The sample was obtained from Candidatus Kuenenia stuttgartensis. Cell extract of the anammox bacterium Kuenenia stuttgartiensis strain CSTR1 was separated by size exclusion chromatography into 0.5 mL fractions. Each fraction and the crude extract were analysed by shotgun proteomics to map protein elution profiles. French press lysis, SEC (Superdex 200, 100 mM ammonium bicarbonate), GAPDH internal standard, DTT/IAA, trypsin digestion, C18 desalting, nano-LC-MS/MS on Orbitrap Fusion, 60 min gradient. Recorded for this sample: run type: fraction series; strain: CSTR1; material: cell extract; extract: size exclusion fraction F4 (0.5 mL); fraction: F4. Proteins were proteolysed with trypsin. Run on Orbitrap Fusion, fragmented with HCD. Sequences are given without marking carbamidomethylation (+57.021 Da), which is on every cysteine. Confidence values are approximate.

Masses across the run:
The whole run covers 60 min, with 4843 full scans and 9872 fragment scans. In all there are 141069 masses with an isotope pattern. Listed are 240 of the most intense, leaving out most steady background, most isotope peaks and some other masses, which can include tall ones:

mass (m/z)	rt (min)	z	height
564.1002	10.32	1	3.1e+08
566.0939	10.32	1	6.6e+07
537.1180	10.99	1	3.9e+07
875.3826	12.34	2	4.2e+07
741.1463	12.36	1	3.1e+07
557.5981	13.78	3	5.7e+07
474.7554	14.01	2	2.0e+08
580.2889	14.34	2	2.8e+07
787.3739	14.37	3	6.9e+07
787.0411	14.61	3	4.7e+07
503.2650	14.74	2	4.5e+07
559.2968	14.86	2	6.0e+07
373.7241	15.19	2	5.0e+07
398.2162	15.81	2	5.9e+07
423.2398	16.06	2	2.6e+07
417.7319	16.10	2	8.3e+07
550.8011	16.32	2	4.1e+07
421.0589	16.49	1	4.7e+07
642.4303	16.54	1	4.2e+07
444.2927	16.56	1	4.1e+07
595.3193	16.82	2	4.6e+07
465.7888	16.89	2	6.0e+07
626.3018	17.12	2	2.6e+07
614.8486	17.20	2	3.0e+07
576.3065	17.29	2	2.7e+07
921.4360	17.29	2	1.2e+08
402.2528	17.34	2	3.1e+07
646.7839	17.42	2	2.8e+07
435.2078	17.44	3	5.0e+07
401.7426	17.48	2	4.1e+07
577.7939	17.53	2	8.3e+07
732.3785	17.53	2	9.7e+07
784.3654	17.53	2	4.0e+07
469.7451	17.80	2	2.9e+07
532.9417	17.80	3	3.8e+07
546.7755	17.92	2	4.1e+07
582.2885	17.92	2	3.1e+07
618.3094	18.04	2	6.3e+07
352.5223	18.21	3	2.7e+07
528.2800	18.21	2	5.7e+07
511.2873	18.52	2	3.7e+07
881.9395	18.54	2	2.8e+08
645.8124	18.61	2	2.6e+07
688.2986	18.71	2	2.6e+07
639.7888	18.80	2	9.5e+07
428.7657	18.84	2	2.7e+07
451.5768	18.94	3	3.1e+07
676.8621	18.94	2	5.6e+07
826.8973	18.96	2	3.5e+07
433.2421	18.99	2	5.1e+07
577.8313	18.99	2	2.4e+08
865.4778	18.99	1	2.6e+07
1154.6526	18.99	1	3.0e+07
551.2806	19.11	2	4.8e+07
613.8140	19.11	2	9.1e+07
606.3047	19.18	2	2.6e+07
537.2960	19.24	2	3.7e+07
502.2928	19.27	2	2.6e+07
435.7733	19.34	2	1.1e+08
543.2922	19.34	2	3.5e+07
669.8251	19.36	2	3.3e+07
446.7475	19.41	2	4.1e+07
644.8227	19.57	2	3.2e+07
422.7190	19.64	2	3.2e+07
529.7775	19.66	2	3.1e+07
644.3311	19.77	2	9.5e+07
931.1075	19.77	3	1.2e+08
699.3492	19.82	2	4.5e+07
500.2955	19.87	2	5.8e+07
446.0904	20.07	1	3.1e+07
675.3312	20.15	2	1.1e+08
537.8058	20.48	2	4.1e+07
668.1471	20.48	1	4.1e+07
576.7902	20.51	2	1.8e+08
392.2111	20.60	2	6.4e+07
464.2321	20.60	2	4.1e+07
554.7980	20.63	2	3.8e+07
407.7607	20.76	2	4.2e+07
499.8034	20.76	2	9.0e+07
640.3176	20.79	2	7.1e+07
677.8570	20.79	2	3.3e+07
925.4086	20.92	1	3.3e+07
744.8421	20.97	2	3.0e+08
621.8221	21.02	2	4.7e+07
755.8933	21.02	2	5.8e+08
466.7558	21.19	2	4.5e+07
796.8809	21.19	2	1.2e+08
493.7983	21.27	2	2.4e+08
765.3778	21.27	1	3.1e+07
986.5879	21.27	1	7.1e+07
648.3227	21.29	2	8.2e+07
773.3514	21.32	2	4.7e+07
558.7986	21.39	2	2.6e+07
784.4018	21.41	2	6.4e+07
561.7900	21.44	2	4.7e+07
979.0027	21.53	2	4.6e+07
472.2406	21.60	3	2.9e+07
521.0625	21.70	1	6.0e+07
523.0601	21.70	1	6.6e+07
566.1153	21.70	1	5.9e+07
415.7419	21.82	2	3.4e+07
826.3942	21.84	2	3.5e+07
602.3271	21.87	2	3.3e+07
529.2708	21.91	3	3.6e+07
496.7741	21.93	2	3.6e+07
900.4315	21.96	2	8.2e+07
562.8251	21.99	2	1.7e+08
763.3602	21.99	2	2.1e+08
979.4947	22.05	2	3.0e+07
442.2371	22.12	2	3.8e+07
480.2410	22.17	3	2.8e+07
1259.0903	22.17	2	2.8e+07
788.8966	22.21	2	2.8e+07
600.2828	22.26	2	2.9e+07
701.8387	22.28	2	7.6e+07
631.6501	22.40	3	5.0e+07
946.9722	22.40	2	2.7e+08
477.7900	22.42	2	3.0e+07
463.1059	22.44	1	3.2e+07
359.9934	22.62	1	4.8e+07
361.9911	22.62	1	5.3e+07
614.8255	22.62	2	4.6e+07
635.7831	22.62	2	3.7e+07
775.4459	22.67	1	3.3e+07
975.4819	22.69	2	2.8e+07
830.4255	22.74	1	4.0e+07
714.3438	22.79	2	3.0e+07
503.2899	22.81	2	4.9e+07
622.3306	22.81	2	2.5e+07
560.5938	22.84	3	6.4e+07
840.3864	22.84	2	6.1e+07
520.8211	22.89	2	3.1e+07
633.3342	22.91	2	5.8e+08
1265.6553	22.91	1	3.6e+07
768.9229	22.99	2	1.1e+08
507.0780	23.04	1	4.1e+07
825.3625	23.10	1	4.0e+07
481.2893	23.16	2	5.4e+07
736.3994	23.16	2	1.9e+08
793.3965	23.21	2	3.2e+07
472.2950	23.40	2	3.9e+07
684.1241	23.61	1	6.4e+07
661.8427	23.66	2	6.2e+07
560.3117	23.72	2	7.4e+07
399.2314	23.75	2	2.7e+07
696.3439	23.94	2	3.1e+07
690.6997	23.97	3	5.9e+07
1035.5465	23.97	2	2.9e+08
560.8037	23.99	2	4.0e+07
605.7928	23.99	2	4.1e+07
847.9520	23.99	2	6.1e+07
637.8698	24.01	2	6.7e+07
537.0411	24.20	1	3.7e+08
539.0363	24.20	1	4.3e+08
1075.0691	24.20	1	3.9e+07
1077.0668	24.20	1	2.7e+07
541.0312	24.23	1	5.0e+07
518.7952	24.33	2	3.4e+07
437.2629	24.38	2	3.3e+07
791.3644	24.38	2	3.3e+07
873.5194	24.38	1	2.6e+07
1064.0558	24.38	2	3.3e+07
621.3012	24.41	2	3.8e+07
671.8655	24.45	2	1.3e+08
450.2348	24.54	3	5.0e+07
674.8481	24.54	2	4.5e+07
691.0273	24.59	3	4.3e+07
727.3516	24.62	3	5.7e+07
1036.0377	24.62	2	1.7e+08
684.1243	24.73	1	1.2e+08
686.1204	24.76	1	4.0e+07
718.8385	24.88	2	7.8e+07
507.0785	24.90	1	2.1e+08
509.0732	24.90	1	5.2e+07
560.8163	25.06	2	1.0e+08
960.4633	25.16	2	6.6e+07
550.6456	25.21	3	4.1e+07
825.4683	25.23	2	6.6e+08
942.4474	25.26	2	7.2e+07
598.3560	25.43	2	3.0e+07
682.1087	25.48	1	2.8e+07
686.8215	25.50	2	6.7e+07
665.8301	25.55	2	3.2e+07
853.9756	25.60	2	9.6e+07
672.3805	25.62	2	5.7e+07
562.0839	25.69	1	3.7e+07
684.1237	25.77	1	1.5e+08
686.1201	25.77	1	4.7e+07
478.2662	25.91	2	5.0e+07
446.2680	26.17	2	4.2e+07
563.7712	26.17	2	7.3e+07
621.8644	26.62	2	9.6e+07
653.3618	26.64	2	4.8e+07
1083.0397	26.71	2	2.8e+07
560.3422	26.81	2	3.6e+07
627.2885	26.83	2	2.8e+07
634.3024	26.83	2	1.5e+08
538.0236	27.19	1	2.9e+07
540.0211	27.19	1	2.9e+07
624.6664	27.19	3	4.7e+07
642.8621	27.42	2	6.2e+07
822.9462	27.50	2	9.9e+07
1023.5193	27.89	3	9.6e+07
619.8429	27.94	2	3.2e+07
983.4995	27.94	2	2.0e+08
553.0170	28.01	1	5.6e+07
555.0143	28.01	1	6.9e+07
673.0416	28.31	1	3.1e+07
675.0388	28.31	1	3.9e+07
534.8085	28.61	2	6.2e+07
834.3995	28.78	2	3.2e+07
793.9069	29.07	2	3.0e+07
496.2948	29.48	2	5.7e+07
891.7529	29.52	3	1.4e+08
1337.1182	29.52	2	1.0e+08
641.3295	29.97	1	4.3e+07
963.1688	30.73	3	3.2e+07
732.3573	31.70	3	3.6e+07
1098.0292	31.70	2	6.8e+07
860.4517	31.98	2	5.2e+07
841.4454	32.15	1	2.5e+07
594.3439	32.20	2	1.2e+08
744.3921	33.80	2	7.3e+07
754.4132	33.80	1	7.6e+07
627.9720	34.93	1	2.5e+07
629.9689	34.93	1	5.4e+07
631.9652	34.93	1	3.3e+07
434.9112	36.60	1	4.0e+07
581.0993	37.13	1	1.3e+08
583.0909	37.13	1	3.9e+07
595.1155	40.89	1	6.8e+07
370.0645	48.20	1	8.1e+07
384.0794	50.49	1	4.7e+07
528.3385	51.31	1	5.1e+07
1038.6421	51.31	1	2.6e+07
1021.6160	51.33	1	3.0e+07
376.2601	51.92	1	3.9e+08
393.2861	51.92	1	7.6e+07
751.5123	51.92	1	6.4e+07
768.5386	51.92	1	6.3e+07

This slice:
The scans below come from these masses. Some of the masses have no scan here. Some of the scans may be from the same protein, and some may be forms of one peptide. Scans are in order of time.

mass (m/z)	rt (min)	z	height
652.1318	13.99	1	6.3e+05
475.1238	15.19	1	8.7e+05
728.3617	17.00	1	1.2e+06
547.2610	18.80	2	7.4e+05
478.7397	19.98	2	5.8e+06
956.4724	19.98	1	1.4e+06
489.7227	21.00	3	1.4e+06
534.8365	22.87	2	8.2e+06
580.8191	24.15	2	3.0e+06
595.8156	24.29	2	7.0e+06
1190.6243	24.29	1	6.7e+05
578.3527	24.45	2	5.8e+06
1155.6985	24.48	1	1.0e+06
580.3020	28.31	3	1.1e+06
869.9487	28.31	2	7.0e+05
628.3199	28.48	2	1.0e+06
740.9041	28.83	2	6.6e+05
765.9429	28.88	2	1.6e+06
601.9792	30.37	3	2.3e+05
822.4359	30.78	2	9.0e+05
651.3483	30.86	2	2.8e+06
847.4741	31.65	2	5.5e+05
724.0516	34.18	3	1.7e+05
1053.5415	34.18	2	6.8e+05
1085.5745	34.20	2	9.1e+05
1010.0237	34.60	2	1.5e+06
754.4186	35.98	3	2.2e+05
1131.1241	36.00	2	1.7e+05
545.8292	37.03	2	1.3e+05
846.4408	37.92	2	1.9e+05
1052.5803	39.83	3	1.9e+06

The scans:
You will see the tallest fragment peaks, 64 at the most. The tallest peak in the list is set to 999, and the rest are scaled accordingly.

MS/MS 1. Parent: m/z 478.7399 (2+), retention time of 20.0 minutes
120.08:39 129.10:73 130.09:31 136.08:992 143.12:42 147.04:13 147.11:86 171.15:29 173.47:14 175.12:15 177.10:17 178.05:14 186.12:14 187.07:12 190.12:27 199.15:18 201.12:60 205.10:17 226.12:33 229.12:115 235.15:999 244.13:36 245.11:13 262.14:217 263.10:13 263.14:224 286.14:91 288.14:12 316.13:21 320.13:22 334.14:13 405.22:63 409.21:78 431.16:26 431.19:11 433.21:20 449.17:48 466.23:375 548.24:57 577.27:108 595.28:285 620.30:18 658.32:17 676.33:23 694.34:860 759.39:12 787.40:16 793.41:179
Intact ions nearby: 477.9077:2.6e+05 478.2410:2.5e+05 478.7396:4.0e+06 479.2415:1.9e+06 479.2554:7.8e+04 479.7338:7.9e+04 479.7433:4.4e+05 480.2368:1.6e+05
Sequence: YVVEGFDK (confident, 99%)
Protein: Hypothetical (Diheme) protein (KsCSTR_07890, Q1PZE6, Kuenenia stuttgartiensis)
Labelled peaks: 235.15 is a2, 136.08 is Y immonium, 694.34 is y6, 466.23 is y4, 595.28 is y5, 263.14 is b2, 262.14 is y2, 793.41 is y7, 229.12 is int VE, 577.27 is y5-H2O, 286.14 is int VEG, 147.11 is y1, 409.21 is y3, 129.10 is y1-H2O, 201.12 is int VE-CO, 449.17 is int EGFD, 120.08 is F immonium, 244.13 is y2-H2O, 130.09 is y1-NH3, 171.15 is int VV-CO, 676.33 is y6-H2O, 320.13 is int GFD, 316.13 is int EGF-H2O, 433.21 is int VEGF, 199.15 is int VV, 205.10 is int GF, 177.10 is int GF-CO, 334.14 is int EGF, 263.10 is int FD, 245.11 is y2-NH3, 187.07 is int EG

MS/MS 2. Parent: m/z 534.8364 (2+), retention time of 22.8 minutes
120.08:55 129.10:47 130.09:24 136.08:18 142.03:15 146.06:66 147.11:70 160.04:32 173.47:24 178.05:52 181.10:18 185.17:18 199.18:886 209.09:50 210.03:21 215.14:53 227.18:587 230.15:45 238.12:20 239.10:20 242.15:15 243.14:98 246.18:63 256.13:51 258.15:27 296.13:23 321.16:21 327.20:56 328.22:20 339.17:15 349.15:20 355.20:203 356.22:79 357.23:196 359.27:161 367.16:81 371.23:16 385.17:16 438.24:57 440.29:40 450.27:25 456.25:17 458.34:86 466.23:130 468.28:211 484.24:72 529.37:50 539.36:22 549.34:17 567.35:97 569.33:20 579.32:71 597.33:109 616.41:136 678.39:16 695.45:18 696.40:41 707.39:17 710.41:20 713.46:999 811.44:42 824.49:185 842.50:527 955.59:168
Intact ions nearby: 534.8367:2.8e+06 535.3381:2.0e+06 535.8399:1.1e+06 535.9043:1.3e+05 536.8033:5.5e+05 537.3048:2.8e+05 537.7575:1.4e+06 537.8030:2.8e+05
Sequence: ILEPSAVIVK (confident, 99%)
Protein: Hypothetical (Diheme) protein (KsCSTR_07890, Q1PZE6, Kuenenia stuttgartiensis)
Labelled peaks: 713.46 is y7, 199.18 is a2, 227.18 is b2, 842.50 is y8, 468.28 is int PSAVI, 355.20 is int PSAV, 357.23 is y7++, 824.49 is y8-H2O, 955.59 is y9, 359.27 is y3, 616.41 is y6, 243.14 is int LE, 567.35 is int PSAVIV, 458.34 is y4, 356.22 is b3, 147.11 is y1, 246.18 is y2, 215.14 is int LE-CO, 256.13 is int PSA, 529.37 is y5, 129.10 is y1-H2O, 258.15 is int SAV, 130.09 is y1-NH3, 710.41 is b7, 238.12 is int PSA-H2O, 328.22 is a3, 695.45 is y7-H2O, 385.17 is int EPSA, 371.23 is int SAVI

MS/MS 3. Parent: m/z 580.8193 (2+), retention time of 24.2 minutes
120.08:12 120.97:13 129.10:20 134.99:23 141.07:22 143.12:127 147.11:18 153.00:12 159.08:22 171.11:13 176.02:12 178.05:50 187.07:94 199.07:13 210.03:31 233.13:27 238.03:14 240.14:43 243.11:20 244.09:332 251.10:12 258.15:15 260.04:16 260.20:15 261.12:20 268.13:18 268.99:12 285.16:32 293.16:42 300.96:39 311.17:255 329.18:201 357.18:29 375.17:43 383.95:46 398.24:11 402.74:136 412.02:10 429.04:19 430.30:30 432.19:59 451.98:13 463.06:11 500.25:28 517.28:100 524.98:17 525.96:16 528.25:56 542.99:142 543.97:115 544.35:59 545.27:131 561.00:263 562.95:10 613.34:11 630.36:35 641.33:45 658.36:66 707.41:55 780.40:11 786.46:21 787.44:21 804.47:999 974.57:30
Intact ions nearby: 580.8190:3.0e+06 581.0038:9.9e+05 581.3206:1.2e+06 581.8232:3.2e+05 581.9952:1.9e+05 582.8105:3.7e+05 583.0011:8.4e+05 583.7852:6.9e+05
Sequence: ADGIPYNGLIK (confident, 99%)
Protein: Hypothetical (Diheme) protein (KsCSTR_07890, Q1PZE6, Kuenenia stuttgartiensis)
Labelled peaks: 804.47 is y7, 244.09 is b3, 329.18 is a4, 402.74 is y7++, 545.27 is int PYNGL, 143.12 is int GI-CO, 187.07 is b2, 658.36 is int PYNGLI, 544.35 is y5, 432.19 is int PYNG, 707.41 is y6, 375.17 is int PYN, 285.16 is int NGL, 974.57 is y9, 430.30 is y4, 357.18 is b4, 233.13 is int PY-CO, 159.08 is a2, 787.44 is y7-NH3, 129.10 is y1-H2O, 261.12 is int PY, 147.11 is y1, 260.20 is y2, 171.11 is int GI, 398.24 is int NGLI

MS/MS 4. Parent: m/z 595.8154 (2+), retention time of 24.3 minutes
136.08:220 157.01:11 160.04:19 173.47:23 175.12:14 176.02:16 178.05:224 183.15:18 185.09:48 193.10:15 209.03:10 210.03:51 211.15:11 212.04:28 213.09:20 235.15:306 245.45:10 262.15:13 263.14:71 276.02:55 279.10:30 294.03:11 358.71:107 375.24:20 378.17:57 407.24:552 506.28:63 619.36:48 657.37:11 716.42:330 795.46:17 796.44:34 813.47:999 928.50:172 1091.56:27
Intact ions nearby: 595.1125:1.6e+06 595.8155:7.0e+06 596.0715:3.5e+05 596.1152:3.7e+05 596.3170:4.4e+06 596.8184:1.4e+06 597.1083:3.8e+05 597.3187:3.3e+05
Sequence: VYDPPIMLSR (confident, 99%)
Protein: Hypothetical (Diheme) protein (KsCSTR_07890, Q1PZE6, Kuenenia stuttgartiensis)
Labelled peaks: 813.47 is y7, 407.24 is y7++, 716.42 is y6, 235.15 is a2, 136.08 is Y immonium, 928.50 is y8, 358.71 is y6++, 263.14 is b2, 506.28 is y4, 378.17 is b3, 185.09 is int DP-CO, 619.36 is y5, 796.44 is y7-NH3, 279.10 is int YD, 1091.56 is y9, 375.24 is y3, 213.09 is int DP, 183.15 is int PI-CO, 795.46 is y7-H2O, 175.12 is y1, 262.15 is y2, 211.15 is int PI

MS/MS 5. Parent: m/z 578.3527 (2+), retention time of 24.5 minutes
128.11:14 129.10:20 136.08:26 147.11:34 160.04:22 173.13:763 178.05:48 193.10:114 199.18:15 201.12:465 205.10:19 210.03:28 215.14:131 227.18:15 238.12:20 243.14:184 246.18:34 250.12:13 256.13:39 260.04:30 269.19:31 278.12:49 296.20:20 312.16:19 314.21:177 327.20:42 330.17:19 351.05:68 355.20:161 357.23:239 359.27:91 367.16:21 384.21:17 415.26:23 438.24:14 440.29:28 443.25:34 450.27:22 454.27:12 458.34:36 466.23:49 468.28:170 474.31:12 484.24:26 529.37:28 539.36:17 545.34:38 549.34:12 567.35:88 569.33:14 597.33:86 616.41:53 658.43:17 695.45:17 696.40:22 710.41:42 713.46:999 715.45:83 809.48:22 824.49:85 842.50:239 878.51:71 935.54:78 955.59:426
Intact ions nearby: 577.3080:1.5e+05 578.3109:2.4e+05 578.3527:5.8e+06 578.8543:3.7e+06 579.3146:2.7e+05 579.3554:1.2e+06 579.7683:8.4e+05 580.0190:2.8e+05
Compared with scan 2, this peptide measures about 87.03 Da heavier. The peaks in common include scan 2's y3, y4, y5, y6, y7, y7++, y8 and y9. Shifted by that mass: that scan's b2 to 314.21 (b3 here), b3 to 443.25 (b4 here).
Sequence: SILEPSAVIVK (confident, 99%)
Protein: Hypothetical (Diheme) protein (KsCSTR_07890, Q1PZE6, Kuenenia stuttgartiensis)
Labelled peaks: 713.46 is y7, 173.13 is a2, 201.12 is b2, 955.59 is y9, 842.50 is y8, 357.23 is y7++, 243.14 is int LE, 314.21 is b3, 468.28 is int PSAVI, 355.20 is int PSAV, 215.14 is int LE-CO, 359.27 is y3, 567.35 is int PSAVIV, 824.49 is y8-H2O, 616.41 is y6, 256.13 is int PSA, 458.34 is y4, 147.11 is y1, 443.25 is b4, 246.18 is y2, 529.37 is y5, 415.26 is a4, 296.20 is b3-H2O, 129.10 is y1-H2O, 238.12 is int PSA-H2O, 695.45 is y7-H2O, 199.18 is int IL-CO, 227.18 is int IL

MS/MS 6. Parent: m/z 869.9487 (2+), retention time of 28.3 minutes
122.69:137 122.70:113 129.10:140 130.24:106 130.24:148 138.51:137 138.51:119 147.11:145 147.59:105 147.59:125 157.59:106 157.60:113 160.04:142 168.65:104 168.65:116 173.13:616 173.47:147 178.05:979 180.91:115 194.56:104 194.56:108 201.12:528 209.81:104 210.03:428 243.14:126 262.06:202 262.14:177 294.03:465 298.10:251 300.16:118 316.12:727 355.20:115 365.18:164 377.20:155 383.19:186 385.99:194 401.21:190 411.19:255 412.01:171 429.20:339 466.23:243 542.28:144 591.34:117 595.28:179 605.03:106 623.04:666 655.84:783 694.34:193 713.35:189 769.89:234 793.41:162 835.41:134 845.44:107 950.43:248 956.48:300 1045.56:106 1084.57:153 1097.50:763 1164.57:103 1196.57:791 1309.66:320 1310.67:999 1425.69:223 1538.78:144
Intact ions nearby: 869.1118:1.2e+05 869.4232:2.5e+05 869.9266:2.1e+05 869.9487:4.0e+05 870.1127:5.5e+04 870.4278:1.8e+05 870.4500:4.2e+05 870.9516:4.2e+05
Compared with scan 1, this peptide measures about 782.42 Da heavier. The peaks in common include scan 1's y1, y2, y4, y5, y6 and y7. Moved by the same mass: scan 1's b2 to 1045.56 (b9 here).
Sequence: SIIDPEKYVVEGFDK (confident, 99%)
Protein: Hypothetical (Diheme) protein (KsCSTR_07890, Q1PZE6, Kuenenia stuttgartiensis)
Labelled peaks: 1310.67 is y11, 655.84 is y11++, 173.13 is a2, 201.12 is b2, 956.48 is y8, 466.23 is y4, 769.89 is y13++, 1425.69 is y12, 694.34 is y6, 713.35 is y12++, 595.28 is y5, 262.14 is y2, 793.41 is y7, 1084.57 is y9, 147.11 is y1, 1538.78 is y13, 129.10 is y1-H2O, 355.20 is int PEK, 1045.56 is b9

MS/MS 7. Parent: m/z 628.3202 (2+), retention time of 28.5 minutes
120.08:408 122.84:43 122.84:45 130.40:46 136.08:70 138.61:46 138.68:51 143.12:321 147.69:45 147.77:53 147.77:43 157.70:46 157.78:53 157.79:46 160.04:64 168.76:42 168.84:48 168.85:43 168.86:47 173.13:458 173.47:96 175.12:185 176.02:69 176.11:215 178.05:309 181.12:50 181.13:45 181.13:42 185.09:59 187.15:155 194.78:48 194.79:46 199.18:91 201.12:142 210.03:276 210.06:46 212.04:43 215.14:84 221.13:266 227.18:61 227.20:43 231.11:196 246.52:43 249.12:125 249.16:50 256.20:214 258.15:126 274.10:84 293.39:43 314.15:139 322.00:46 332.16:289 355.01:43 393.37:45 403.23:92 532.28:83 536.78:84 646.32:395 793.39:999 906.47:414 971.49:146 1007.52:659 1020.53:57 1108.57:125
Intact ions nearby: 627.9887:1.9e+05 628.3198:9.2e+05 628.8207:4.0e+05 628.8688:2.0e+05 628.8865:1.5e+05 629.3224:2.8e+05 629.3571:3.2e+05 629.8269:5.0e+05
Sequence: FTTLFNELDR (confident, 99%)
Protein: Small soluble cyt c (KsCSTR_40370, Q1Q7P2, Kuenenia stuttgartiensis)
Labelled peaks: 793.39 is y6, 1007.52 is y8, 906.47 is y7, 120.08 is F immonium, 646.32 is y5, 332.16 is b3-H2O, 221.13 is a2, 231.11 is b2-H2O, 175.12 is y1, 187.15 is int TL-CO, 1108.57 is y9, 249.12 is b2, 403.23 is y3, 215.14 is int TL, 532.28 is y4

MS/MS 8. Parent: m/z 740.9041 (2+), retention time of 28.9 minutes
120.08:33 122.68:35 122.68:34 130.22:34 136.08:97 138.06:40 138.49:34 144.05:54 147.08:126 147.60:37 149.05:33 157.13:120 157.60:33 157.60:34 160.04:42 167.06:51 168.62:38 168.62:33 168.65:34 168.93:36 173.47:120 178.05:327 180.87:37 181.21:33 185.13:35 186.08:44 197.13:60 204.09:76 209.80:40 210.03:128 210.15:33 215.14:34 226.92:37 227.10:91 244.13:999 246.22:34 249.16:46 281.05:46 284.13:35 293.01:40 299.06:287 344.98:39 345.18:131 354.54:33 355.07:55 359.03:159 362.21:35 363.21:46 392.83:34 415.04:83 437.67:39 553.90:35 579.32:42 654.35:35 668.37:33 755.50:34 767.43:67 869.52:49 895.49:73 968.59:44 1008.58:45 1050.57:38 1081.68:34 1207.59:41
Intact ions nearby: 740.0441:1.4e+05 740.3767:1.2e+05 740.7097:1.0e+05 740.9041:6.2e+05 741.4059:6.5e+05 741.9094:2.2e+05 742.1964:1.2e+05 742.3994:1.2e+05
Sequence: VGPELTGIGAIQTPQ (confident, 99%)
Protein: Hypothetical (Diheme) protein (KsCSTR_07890, Q1PZE6, Kuenenia stuttgartiensis)
Labelled peaks: 244.13 is y2, 345.18 is y3, 147.08 is y1, 227.10 is y2-NH3, 895.49 is b10, 767.43 is b8, 1008.58 is b11, 579.32 is b6-H2O, 284.13 is int GPE, 654.35 is b7

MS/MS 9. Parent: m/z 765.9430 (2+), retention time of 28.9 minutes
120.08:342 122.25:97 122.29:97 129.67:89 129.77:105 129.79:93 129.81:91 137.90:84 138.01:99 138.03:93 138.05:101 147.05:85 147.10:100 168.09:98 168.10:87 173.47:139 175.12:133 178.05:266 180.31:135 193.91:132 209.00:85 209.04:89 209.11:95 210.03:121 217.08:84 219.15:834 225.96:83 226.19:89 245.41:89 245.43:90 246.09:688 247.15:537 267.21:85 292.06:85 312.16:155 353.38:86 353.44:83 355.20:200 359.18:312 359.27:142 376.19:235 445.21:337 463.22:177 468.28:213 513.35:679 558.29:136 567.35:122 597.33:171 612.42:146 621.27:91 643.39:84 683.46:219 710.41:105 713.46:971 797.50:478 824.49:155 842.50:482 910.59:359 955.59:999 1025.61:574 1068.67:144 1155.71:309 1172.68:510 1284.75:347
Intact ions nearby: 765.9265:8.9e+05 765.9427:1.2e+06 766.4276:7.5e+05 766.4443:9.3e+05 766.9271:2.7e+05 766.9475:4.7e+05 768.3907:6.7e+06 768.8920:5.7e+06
Relative to scan 5, the neutral mass is about 375.18 Da heavier. Shared peaks include that scan's y3, y7, y8 and y9.
Sequence: FVESILEPSAVIVK (confident, 99%)
Protein: Hypothetical (Diheme) protein (KsCSTR_07890, Q1PZE6, Kuenenia stuttgartiensis)
Labelled peaks: 955.59 is y9, 713.46 is y7, 219.15 is a2, 247.15 is b2, 842.50 is y8, 1284.75 is y12, 120.08 is F immonium, 445.21 is b4-H2O, 1155.71 is y11, 376.19 is b3, 468.28 is int PSAVI, 355.20 is int PSAV, 463.22 is b4, 824.49 is y8-H2O, 1068.67 is y10, 359.27 is y3, 558.29 is b5-H2O, 567.35 is int PSAVIV, 217.08 is int ES

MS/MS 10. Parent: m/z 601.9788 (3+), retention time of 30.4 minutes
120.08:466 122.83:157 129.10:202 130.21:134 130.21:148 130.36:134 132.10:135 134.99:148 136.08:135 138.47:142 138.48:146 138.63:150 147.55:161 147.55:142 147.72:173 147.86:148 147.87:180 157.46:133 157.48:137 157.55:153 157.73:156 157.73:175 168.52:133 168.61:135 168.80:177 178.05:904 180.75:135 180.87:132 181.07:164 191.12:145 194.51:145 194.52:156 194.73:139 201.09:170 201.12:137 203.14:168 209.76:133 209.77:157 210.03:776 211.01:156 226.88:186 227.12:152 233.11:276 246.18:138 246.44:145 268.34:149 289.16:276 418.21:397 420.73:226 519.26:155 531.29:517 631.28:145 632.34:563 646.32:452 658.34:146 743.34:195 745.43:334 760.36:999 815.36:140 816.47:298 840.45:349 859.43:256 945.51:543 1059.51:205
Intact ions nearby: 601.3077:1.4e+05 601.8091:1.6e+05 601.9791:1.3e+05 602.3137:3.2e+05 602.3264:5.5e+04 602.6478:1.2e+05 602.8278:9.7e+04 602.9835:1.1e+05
Sequence: KFDQLIAEVNDIENR (confident, 99%)
Protein: Small soluble cyt c (KsCSTR_40370, Q1Q7P2, Kuenenia stuttgartiensis)
Labelled peaks: 760.36 is y6, 632.34 is b5, 945.51 is b8, 531.29 is y4, 120.08 is F immonium, 646.32 is y5, 418.21 is y3, 745.43 is b6, 816.47 is b7, 289.16 is y2, 859.43 is y7, 1059.51 is y9, 743.34 is y6-NH3, 519.26 is b4

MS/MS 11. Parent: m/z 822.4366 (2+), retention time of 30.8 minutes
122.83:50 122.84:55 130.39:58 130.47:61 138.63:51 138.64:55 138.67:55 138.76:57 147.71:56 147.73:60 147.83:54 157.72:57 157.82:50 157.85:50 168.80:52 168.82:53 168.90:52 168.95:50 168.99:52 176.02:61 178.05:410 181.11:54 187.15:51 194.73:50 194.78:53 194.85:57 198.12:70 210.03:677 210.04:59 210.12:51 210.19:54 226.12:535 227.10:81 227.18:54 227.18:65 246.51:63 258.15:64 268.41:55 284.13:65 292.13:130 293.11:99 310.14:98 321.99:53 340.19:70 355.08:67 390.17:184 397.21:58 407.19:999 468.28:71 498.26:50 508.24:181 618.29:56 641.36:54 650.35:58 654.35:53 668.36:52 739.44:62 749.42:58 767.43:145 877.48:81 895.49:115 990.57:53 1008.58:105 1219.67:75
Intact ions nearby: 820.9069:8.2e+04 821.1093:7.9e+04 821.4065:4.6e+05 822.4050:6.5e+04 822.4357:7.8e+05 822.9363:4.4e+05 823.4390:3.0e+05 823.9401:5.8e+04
Relative to scan 8, this peptide measures about 163.07 Da heavier. Recurring here: that scan's b7, b8, b10 and b11. Moved by the same mass: that scan's y1 to 310.14 (y2 here), y2 to 407.19 (y3 here), y3 to 508.24 (y4 here).
Sequence: VGPELTGIGAIQTPQY (fairly confident, 90%)
Protein: Hypothetical (Diheme) protein (KsCSTR_07890, Q1PZE6, Kuenenia stuttgartiensis)
Labelled peaks: 407.19 is y3, 390.17 is y3-NH3, 508.24 is y4, 767.43 is b8, 292.13 is y2-H2O, 895.49 is b10, 1008.58 is b11, 293.11 is y2-NH3, 310.14 is y2, 877.48 is b10-H2O, 1219.67 is b13-H2O, 340.19 is int PEL, 284.13 is int GPE, 739.44 is a8, 397.21 is int GPEL, 749.42 is b8-H2O, 618.29 is y5-H2O, 990.57 is b11-H2O, 654.35 is b7, 498.26 is int PELTG

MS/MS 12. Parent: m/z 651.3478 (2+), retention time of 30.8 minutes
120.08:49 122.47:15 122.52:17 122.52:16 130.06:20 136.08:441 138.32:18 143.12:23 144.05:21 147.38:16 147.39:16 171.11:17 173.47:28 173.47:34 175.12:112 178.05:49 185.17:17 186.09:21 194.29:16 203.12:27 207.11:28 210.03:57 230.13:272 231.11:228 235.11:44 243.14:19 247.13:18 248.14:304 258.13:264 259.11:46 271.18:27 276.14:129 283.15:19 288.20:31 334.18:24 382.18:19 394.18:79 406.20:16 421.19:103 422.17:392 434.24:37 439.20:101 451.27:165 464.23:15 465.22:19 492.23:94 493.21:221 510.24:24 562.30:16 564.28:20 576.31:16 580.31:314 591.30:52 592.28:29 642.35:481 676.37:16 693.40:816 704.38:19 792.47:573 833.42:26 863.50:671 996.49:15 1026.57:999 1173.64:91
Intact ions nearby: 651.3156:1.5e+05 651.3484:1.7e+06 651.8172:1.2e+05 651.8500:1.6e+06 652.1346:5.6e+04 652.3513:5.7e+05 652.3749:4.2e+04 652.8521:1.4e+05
Sequence: QFYAVIEYLR (confident, 99%)
Protein: Hypothetical (Diheme) protein (KsCSTR_07890, Q1PZE6, Kuenenia stuttgartiensis)
Labelled peaks: 1026.57 is y8, 693.40 is y5, 863.50 is y7, 792.47 is y6, 642.35 is parent-H2O++, 136.08 is Y immonium, 422.17 is b3-NH3, 580.31 is y4, 248.14 is a2, 258.13 is b2-H2O, 493.21 is b4-NH3, 451.27 is y3, 276.14 is b2, 175.12 is y1, 421.19 is b3-H2O, 439.20 is b3, 492.23 is b4-H2O, 1173.64 is y9, 591.30 is b5-H2O, 120.08 is F immonium, 259.11 is b2-NH3, 235.11 is int YA, 434.24 is y3-NH3, 288.20 is y2, 592.28 is b5-NH3, 207.11 is int YA-CO, 271.18 is y2-NH3, 833.42 is b7-H2O, 510.24 is b4, 334.18 is int YAV, 143.12 is int AV-CO, 704.38 is b6-H2O, 243.14 is int IE, 382.18 is int FYA, 171.11 is int AV, 676.37 is y5-NH3, 406.20 is int IEY, 562.30 is y4-H2O, 996.49 is b8-H2O

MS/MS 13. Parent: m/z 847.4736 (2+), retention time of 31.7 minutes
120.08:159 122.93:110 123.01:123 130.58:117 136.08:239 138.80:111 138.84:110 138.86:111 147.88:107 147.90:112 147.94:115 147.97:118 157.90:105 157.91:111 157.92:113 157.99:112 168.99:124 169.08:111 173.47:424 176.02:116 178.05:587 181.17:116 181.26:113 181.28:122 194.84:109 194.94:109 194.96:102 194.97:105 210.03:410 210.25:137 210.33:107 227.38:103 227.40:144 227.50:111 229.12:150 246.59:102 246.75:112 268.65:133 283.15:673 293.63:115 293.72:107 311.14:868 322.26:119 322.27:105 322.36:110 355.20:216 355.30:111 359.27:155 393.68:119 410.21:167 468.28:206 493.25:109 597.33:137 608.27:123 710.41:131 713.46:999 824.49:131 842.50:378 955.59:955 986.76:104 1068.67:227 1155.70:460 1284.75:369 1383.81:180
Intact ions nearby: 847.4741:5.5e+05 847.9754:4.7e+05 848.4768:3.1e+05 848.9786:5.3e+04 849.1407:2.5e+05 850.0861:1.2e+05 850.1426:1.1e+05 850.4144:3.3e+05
Relative to scan 9, the neutral mass is about 163.06 Da heavier. Recurring here: scan 9's y3, y7, y8, y9, y10, y11 and y12. Shifted by that mass: that scan's b2 to 410.21 (b3 here).
Sequence: YFVESILEPSAVIVK (confident, 99%)
Protein: Hypothetical (Diheme) protein (KsCSTR_07890, Q1PZE6, Kuenenia stuttgartiensis)
Labelled peaks: 713.46 is y7, 955.59 is y9, 311.14 is b2, 283.15 is a2, 1155.70 is y11, 842.50 is y8, 1284.75 is y12, 136.08 is Y immonium, 1068.67 is y10, 355.20 is int PSAV, 468.28 is int PSAVI, 1383.81 is y13, 410.21 is b3, 120.08 is F immonium, 359.27 is y3, 229.12 is int VE, 824.49 is y8-H2O, 608.27 is b5-H2O

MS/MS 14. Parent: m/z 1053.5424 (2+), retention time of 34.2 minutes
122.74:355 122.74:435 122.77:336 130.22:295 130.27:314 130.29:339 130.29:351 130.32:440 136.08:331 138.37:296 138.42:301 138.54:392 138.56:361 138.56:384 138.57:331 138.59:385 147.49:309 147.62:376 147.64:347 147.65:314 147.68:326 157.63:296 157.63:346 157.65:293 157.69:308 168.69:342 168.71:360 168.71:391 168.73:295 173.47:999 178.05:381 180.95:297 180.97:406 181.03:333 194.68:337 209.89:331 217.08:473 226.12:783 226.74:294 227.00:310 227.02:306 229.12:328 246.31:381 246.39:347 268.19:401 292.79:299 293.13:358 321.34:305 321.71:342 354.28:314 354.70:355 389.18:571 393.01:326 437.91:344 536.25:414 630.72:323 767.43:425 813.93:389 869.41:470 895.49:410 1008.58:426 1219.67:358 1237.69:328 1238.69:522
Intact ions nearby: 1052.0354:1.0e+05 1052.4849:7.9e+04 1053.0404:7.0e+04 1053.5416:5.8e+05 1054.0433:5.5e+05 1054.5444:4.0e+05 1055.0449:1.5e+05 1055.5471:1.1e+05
Against scan 11, this peptide measures about 462.21 Da heavier. Shared peaks include scan 11's b8, b10 and b11. Shifted by that mass: scan 11's y3 to 869.41 (y7 here).
Sequence: VGPELTGIGAIQTPQYFVES (tentative, 60%)
Protein: Hypothetical (Diheme) protein (KsCSTR_07890, Q1PZE6, Kuenenia stuttgartiensis), if the peptide is right
Labelled peaks: 217.08 is y2-H2O, 869.41 is y7, 1008.58 is b11, 767.43 is b8, 895.49 is b10, 1219.67 is b13-H2O, 136.08 is Y immonium, 1237.69 is b13

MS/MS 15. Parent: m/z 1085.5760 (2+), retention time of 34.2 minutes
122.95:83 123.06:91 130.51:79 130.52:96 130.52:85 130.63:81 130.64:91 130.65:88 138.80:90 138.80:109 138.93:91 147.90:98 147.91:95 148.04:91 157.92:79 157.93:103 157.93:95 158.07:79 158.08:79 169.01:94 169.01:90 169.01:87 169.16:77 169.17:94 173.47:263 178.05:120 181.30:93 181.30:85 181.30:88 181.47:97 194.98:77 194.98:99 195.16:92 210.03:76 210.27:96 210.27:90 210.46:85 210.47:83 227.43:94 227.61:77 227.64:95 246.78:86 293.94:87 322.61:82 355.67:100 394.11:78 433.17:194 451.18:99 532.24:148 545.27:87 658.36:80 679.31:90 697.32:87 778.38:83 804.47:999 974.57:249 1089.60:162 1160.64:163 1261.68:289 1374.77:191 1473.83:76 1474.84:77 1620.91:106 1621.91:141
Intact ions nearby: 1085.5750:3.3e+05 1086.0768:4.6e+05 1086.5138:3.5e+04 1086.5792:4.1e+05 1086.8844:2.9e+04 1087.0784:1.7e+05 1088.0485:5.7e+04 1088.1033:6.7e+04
Sequence: GYETVFVITADGIPYNGLIK (fairly confident, 90%)
Protein: Hypothetical (Diheme) protein (KsCSTR_07890, Q1PZE6, Kuenenia stuttgartiensis)
Labelled peaks: 804.47 is y7, 1261.68 is y12, 974.57 is y9, 433.17 is b4-H2O, 1374.77 is y13, 1160.64 is y11, 1089.60 is y10, 532.24 is b5-H2O, 1621.91 is y15 isotope, 1620.91 is y15, 451.18 is b4, 679.31 is b6-H2O, 697.32 is b6, 545.27 is int PYNGL, 778.38 is b7-H2O, 658.36 is int PYNGLI, 1474.84 is y14 isotope, 1473.83 is y14

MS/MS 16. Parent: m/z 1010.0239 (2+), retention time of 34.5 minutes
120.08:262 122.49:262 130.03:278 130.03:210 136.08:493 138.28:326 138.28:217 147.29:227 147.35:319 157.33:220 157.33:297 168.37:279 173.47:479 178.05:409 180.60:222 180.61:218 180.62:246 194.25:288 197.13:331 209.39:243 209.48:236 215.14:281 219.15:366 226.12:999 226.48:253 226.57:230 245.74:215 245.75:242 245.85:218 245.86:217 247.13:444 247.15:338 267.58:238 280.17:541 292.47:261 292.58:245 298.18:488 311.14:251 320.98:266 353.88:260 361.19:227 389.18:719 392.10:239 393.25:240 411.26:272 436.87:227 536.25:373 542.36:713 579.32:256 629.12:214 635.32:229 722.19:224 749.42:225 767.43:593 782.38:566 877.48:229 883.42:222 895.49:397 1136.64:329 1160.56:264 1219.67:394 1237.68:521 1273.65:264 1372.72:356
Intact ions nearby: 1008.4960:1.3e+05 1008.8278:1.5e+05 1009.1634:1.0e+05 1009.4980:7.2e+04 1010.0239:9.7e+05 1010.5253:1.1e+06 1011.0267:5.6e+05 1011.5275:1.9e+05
Against scan 11, this peptide measures about 375.17 Da heavier. The peaks in common include that scan's b8 and b10. Moved by the same mass: that scan's y3 to 782.38 (y6 here), y4 to 883.42 (y7 here).
Sequence: VGPELTGIGAIQTPQYFVE (fairly confident, 90%)
Protein: Hypothetical (Diheme) protein (KsCSTR_07890, Q1PZE6, Kuenenia stuttgartiensis)
Labelled peaks: 389.18 is int PQY, 767.43 is b8, 782.38 is y6, 1237.68 is b13, 136.08 is Y immonium, 247.13 is y2, 895.49 is b10, 1219.67 is b13-H2O, 536.25 is int PQYF, 1136.64 is b12, 120.08 is F immonium, 579.32 is b6-H2O, 635.32 is int PQYFV, 877.48 is b10-H2O, 749.42 is b8-H2O, 883.42 is y7

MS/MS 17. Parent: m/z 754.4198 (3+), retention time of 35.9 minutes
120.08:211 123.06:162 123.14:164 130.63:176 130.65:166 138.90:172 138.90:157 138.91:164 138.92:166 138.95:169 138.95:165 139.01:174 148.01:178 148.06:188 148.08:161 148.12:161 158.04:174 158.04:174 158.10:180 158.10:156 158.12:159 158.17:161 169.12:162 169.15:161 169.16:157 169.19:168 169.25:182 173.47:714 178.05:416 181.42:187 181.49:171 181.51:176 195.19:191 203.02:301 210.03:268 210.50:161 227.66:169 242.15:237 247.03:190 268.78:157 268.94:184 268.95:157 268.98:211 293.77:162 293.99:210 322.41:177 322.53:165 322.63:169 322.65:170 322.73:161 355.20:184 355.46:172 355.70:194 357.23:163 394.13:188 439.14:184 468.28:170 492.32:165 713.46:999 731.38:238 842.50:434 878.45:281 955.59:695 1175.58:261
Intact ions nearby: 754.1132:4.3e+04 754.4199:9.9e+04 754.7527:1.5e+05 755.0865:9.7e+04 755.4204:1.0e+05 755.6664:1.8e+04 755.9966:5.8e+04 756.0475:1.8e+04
Compared with scan 13, this peptide measures about 567.30 Da heavier. The peaks in common include scan 13's y7, y8 and y9. Moved by the same mass: scan 13's b2 to 878.45 (b7 here).
Sequence: IQTPQYFVESILEPSAVIVK (fairly confident, 90%)
Protein: Hypothetical (Diheme) protein (KsCSTR_07890, Q1PZE6, Kuenenia stuttgartiensis)
Labelled peaks: 713.46 is y7, 955.59 is y9, 842.50 is y8, 878.45 is b7, 1175.58 is b10-H2O, 731.38 is b6, 242.15 is b2, 120.08 is F immonium, 355.20 is int PSAV, 468.28 is int PSAVI, 357.23 is y7++

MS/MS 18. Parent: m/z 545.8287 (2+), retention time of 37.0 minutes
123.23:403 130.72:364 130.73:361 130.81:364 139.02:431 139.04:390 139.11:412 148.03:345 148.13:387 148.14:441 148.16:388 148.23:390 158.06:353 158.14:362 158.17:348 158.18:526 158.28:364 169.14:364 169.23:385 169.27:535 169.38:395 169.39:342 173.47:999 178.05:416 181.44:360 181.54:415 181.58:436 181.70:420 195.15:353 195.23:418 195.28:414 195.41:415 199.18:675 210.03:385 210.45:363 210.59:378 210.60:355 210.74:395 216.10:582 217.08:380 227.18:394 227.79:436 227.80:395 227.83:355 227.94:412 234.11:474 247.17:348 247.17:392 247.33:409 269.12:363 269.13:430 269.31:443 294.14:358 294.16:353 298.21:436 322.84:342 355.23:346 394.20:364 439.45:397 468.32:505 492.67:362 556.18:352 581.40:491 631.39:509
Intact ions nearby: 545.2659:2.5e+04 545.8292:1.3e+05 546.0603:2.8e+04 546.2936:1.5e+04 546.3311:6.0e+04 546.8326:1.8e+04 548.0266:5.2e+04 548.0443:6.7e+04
Sequence: ILAVLAYLQS (tentative, 50%)
Protein: Hypothetical (Diheme) protein (KsCSTR_07890, Q1PZE6, Kuenenia stuttgartiensis), if the peptide is right
Labelled peaks: 199.18 is a2, 216.10 is y2-H2O, 581.40 is b6, 234.11 is y2, 298.21 is b3, 227.18 is b2, 217.08 is y2-NH3

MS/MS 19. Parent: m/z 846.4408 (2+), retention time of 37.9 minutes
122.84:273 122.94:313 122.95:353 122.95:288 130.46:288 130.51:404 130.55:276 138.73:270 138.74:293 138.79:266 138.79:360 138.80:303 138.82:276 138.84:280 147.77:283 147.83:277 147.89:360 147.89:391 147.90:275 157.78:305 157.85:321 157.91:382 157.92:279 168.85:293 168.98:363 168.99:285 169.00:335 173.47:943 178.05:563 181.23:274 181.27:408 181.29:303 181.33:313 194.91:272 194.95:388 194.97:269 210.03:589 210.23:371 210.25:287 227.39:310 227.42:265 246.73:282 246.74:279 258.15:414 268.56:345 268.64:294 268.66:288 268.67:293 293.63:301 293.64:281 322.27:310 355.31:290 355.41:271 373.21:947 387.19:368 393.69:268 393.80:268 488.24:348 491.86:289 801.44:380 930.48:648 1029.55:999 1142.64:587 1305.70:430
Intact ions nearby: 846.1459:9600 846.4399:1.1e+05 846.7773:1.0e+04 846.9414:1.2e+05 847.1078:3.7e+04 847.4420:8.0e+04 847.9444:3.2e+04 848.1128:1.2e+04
Sequence: SGLEYLVESIIDPEK (confident, 99%)
Protein: Hypothetical (Diheme) protein (KsCSTR_07890, Q1PZE6, Kuenenia stuttgartiensis)
Labelled peaks: 1029.55 is y9, 373.21 is y3, 930.48 is y8, 1142.64 is y10, 1305.70 is y11, 258.15 is b3, 801.44 is y7, 387.19 is b4, 488.24 is y4

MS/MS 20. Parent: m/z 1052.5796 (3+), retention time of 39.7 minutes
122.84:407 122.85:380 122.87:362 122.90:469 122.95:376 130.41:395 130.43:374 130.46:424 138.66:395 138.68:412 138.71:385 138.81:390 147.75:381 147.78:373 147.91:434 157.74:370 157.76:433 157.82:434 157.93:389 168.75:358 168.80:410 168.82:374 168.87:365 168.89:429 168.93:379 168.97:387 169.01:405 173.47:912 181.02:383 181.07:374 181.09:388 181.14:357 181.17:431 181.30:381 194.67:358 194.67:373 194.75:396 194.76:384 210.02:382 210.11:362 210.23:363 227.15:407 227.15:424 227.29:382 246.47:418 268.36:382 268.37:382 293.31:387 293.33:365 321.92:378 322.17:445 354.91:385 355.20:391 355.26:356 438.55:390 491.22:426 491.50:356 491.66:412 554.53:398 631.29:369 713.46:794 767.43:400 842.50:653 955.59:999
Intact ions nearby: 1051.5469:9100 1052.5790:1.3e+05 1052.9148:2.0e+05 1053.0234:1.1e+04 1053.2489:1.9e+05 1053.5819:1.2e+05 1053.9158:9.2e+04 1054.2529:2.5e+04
Relative to scan 17, the neutral mass is about 894.48 Da heavier. Recurring here: that scan's y7, y8 and y9.
Sequence: VGPELTGIGAIQTPQYFVESILEPSAVIVK (tentative, 60%)
Protein: Hypothetical (Diheme) protein (KsCSTR_07890, Q1PZE6, Kuenenia stuttgartiensis), if the peptide is right
Labelled peaks: 955.59 is y9, 713.46 is y7, 842.50 is y8, 767.43 is b8

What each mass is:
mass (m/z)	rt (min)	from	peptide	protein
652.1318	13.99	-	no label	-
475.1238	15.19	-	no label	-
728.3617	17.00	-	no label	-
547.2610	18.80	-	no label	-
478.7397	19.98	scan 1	YVVEGFDK	Hypothetical (Diheme) protein (Q1PZE6)
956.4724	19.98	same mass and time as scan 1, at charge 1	YVVEGFDK	Hypothetical (Diheme) protein (Q1PZE6)
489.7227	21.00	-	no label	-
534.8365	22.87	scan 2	ILEPSAVIVK	Hypothetical (Diheme) protein (Q1PZE6)
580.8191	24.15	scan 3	ADGIPYNGLIK	Hypothetical (Diheme) protein (Q1PZE6)
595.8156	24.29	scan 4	VYDPPIMLSR	Hypothetical (Diheme) protein (Q1PZE6)
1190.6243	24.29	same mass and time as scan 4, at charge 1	VYDPPIMLSR	Hypothetical (Diheme) protein (Q1PZE6)
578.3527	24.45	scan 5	SILEPSAVIVK	Hypothetical (Diheme) protein (Q1PZE6)
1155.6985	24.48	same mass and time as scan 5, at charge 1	SILEPSAVIVK	Hypothetical (Diheme) protein (Q1PZE6)
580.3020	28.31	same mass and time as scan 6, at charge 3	SIIDPEKYVVEGFDK	Hypothetical (Diheme) protein (Q1PZE6)
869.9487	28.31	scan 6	SIIDPEKYVVEGFDK	Hypothetical (Diheme) protein (Q1PZE6)
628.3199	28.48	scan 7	FTTLFNELDR	Small soluble cyt c (Q1Q7P2)
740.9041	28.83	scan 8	VGPELTGIGAIQTPQ	Hypothetical (Diheme) protein (Q1PZE6)
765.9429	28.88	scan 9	FVESILEPSAVIVK	Hypothetical (Diheme) protein (Q1PZE6)
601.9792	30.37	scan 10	KFDQLIAEVNDIENR	Small soluble cyt c (Q1Q7P2)
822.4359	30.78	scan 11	VGPELTGIGAIQTPQY	Hypothetical (Diheme) protein (Q1PZE6)
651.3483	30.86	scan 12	QFYAVIEYLR	Hypothetical (Diheme) protein (Q1PZE6)
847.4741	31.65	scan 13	YFVESILEPSAVIVK	Hypothetical (Diheme) protein (Q1PZE6)
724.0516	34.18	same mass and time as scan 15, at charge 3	GYETVFVITADGIPYNGLIK	Hypothetical (Diheme) protein (Q1PZE6)
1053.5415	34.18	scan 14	VGPELTGIGAIQTPQYFVES (uncertain)	Hypothetical (Diheme) protein (Q1PZE6), if the peptide is right
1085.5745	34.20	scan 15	GYETVFVITADGIPYNGLIK	Hypothetical (Diheme) protein (Q1PZE6)
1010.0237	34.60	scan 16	VGPELTGIGAIQTPQYFVE	Hypothetical (Diheme) protein (Q1PZE6)
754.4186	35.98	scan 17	IQTPQYFVESILEPSAVIVK	Hypothetical (Diheme) protein (Q1PZE6)
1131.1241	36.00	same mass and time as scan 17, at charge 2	IQTPQYFVESILEPSAVIVK	Hypothetical (Diheme) protein (Q1PZE6)
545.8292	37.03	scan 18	ILAVLAYLQS (uncertain)	Hypothetical (Diheme) protein (Q1PZE6), if the peptide is right
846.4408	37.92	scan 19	SGLEYLVESIIDPEK	Hypothetical (Diheme) protein (Q1PZE6)
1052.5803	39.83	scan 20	VGPELTGIGAIQTPQYFVESILEPSAVIVK (uncertain)	Hypothetical (Diheme) protein (Q1PZE6), if the peptide is right

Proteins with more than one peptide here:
- Scans 1, 2, 3, 4, 5, 6, 8, 9, 11, 12, 13, 15, 16, 17 and 19: 15 peptides of Hypothetical (Diheme) protein (KsCSTR_07890, Q1PZE6, Kuenenia stuttgartiensis). These scans cover residues 92-114, 119-128, 205-254 and 304-313 of its 316 residues. Scans 14, 18 and 20 may belong here too.
- Scans 7 and 10: 2 peptides of Small soluble cyt c (KsCSTR_40370, Q1Q7P2, Kuenenia stuttgartiensis). These scans cover residues 528-537 and 684-698 of its 839 residues.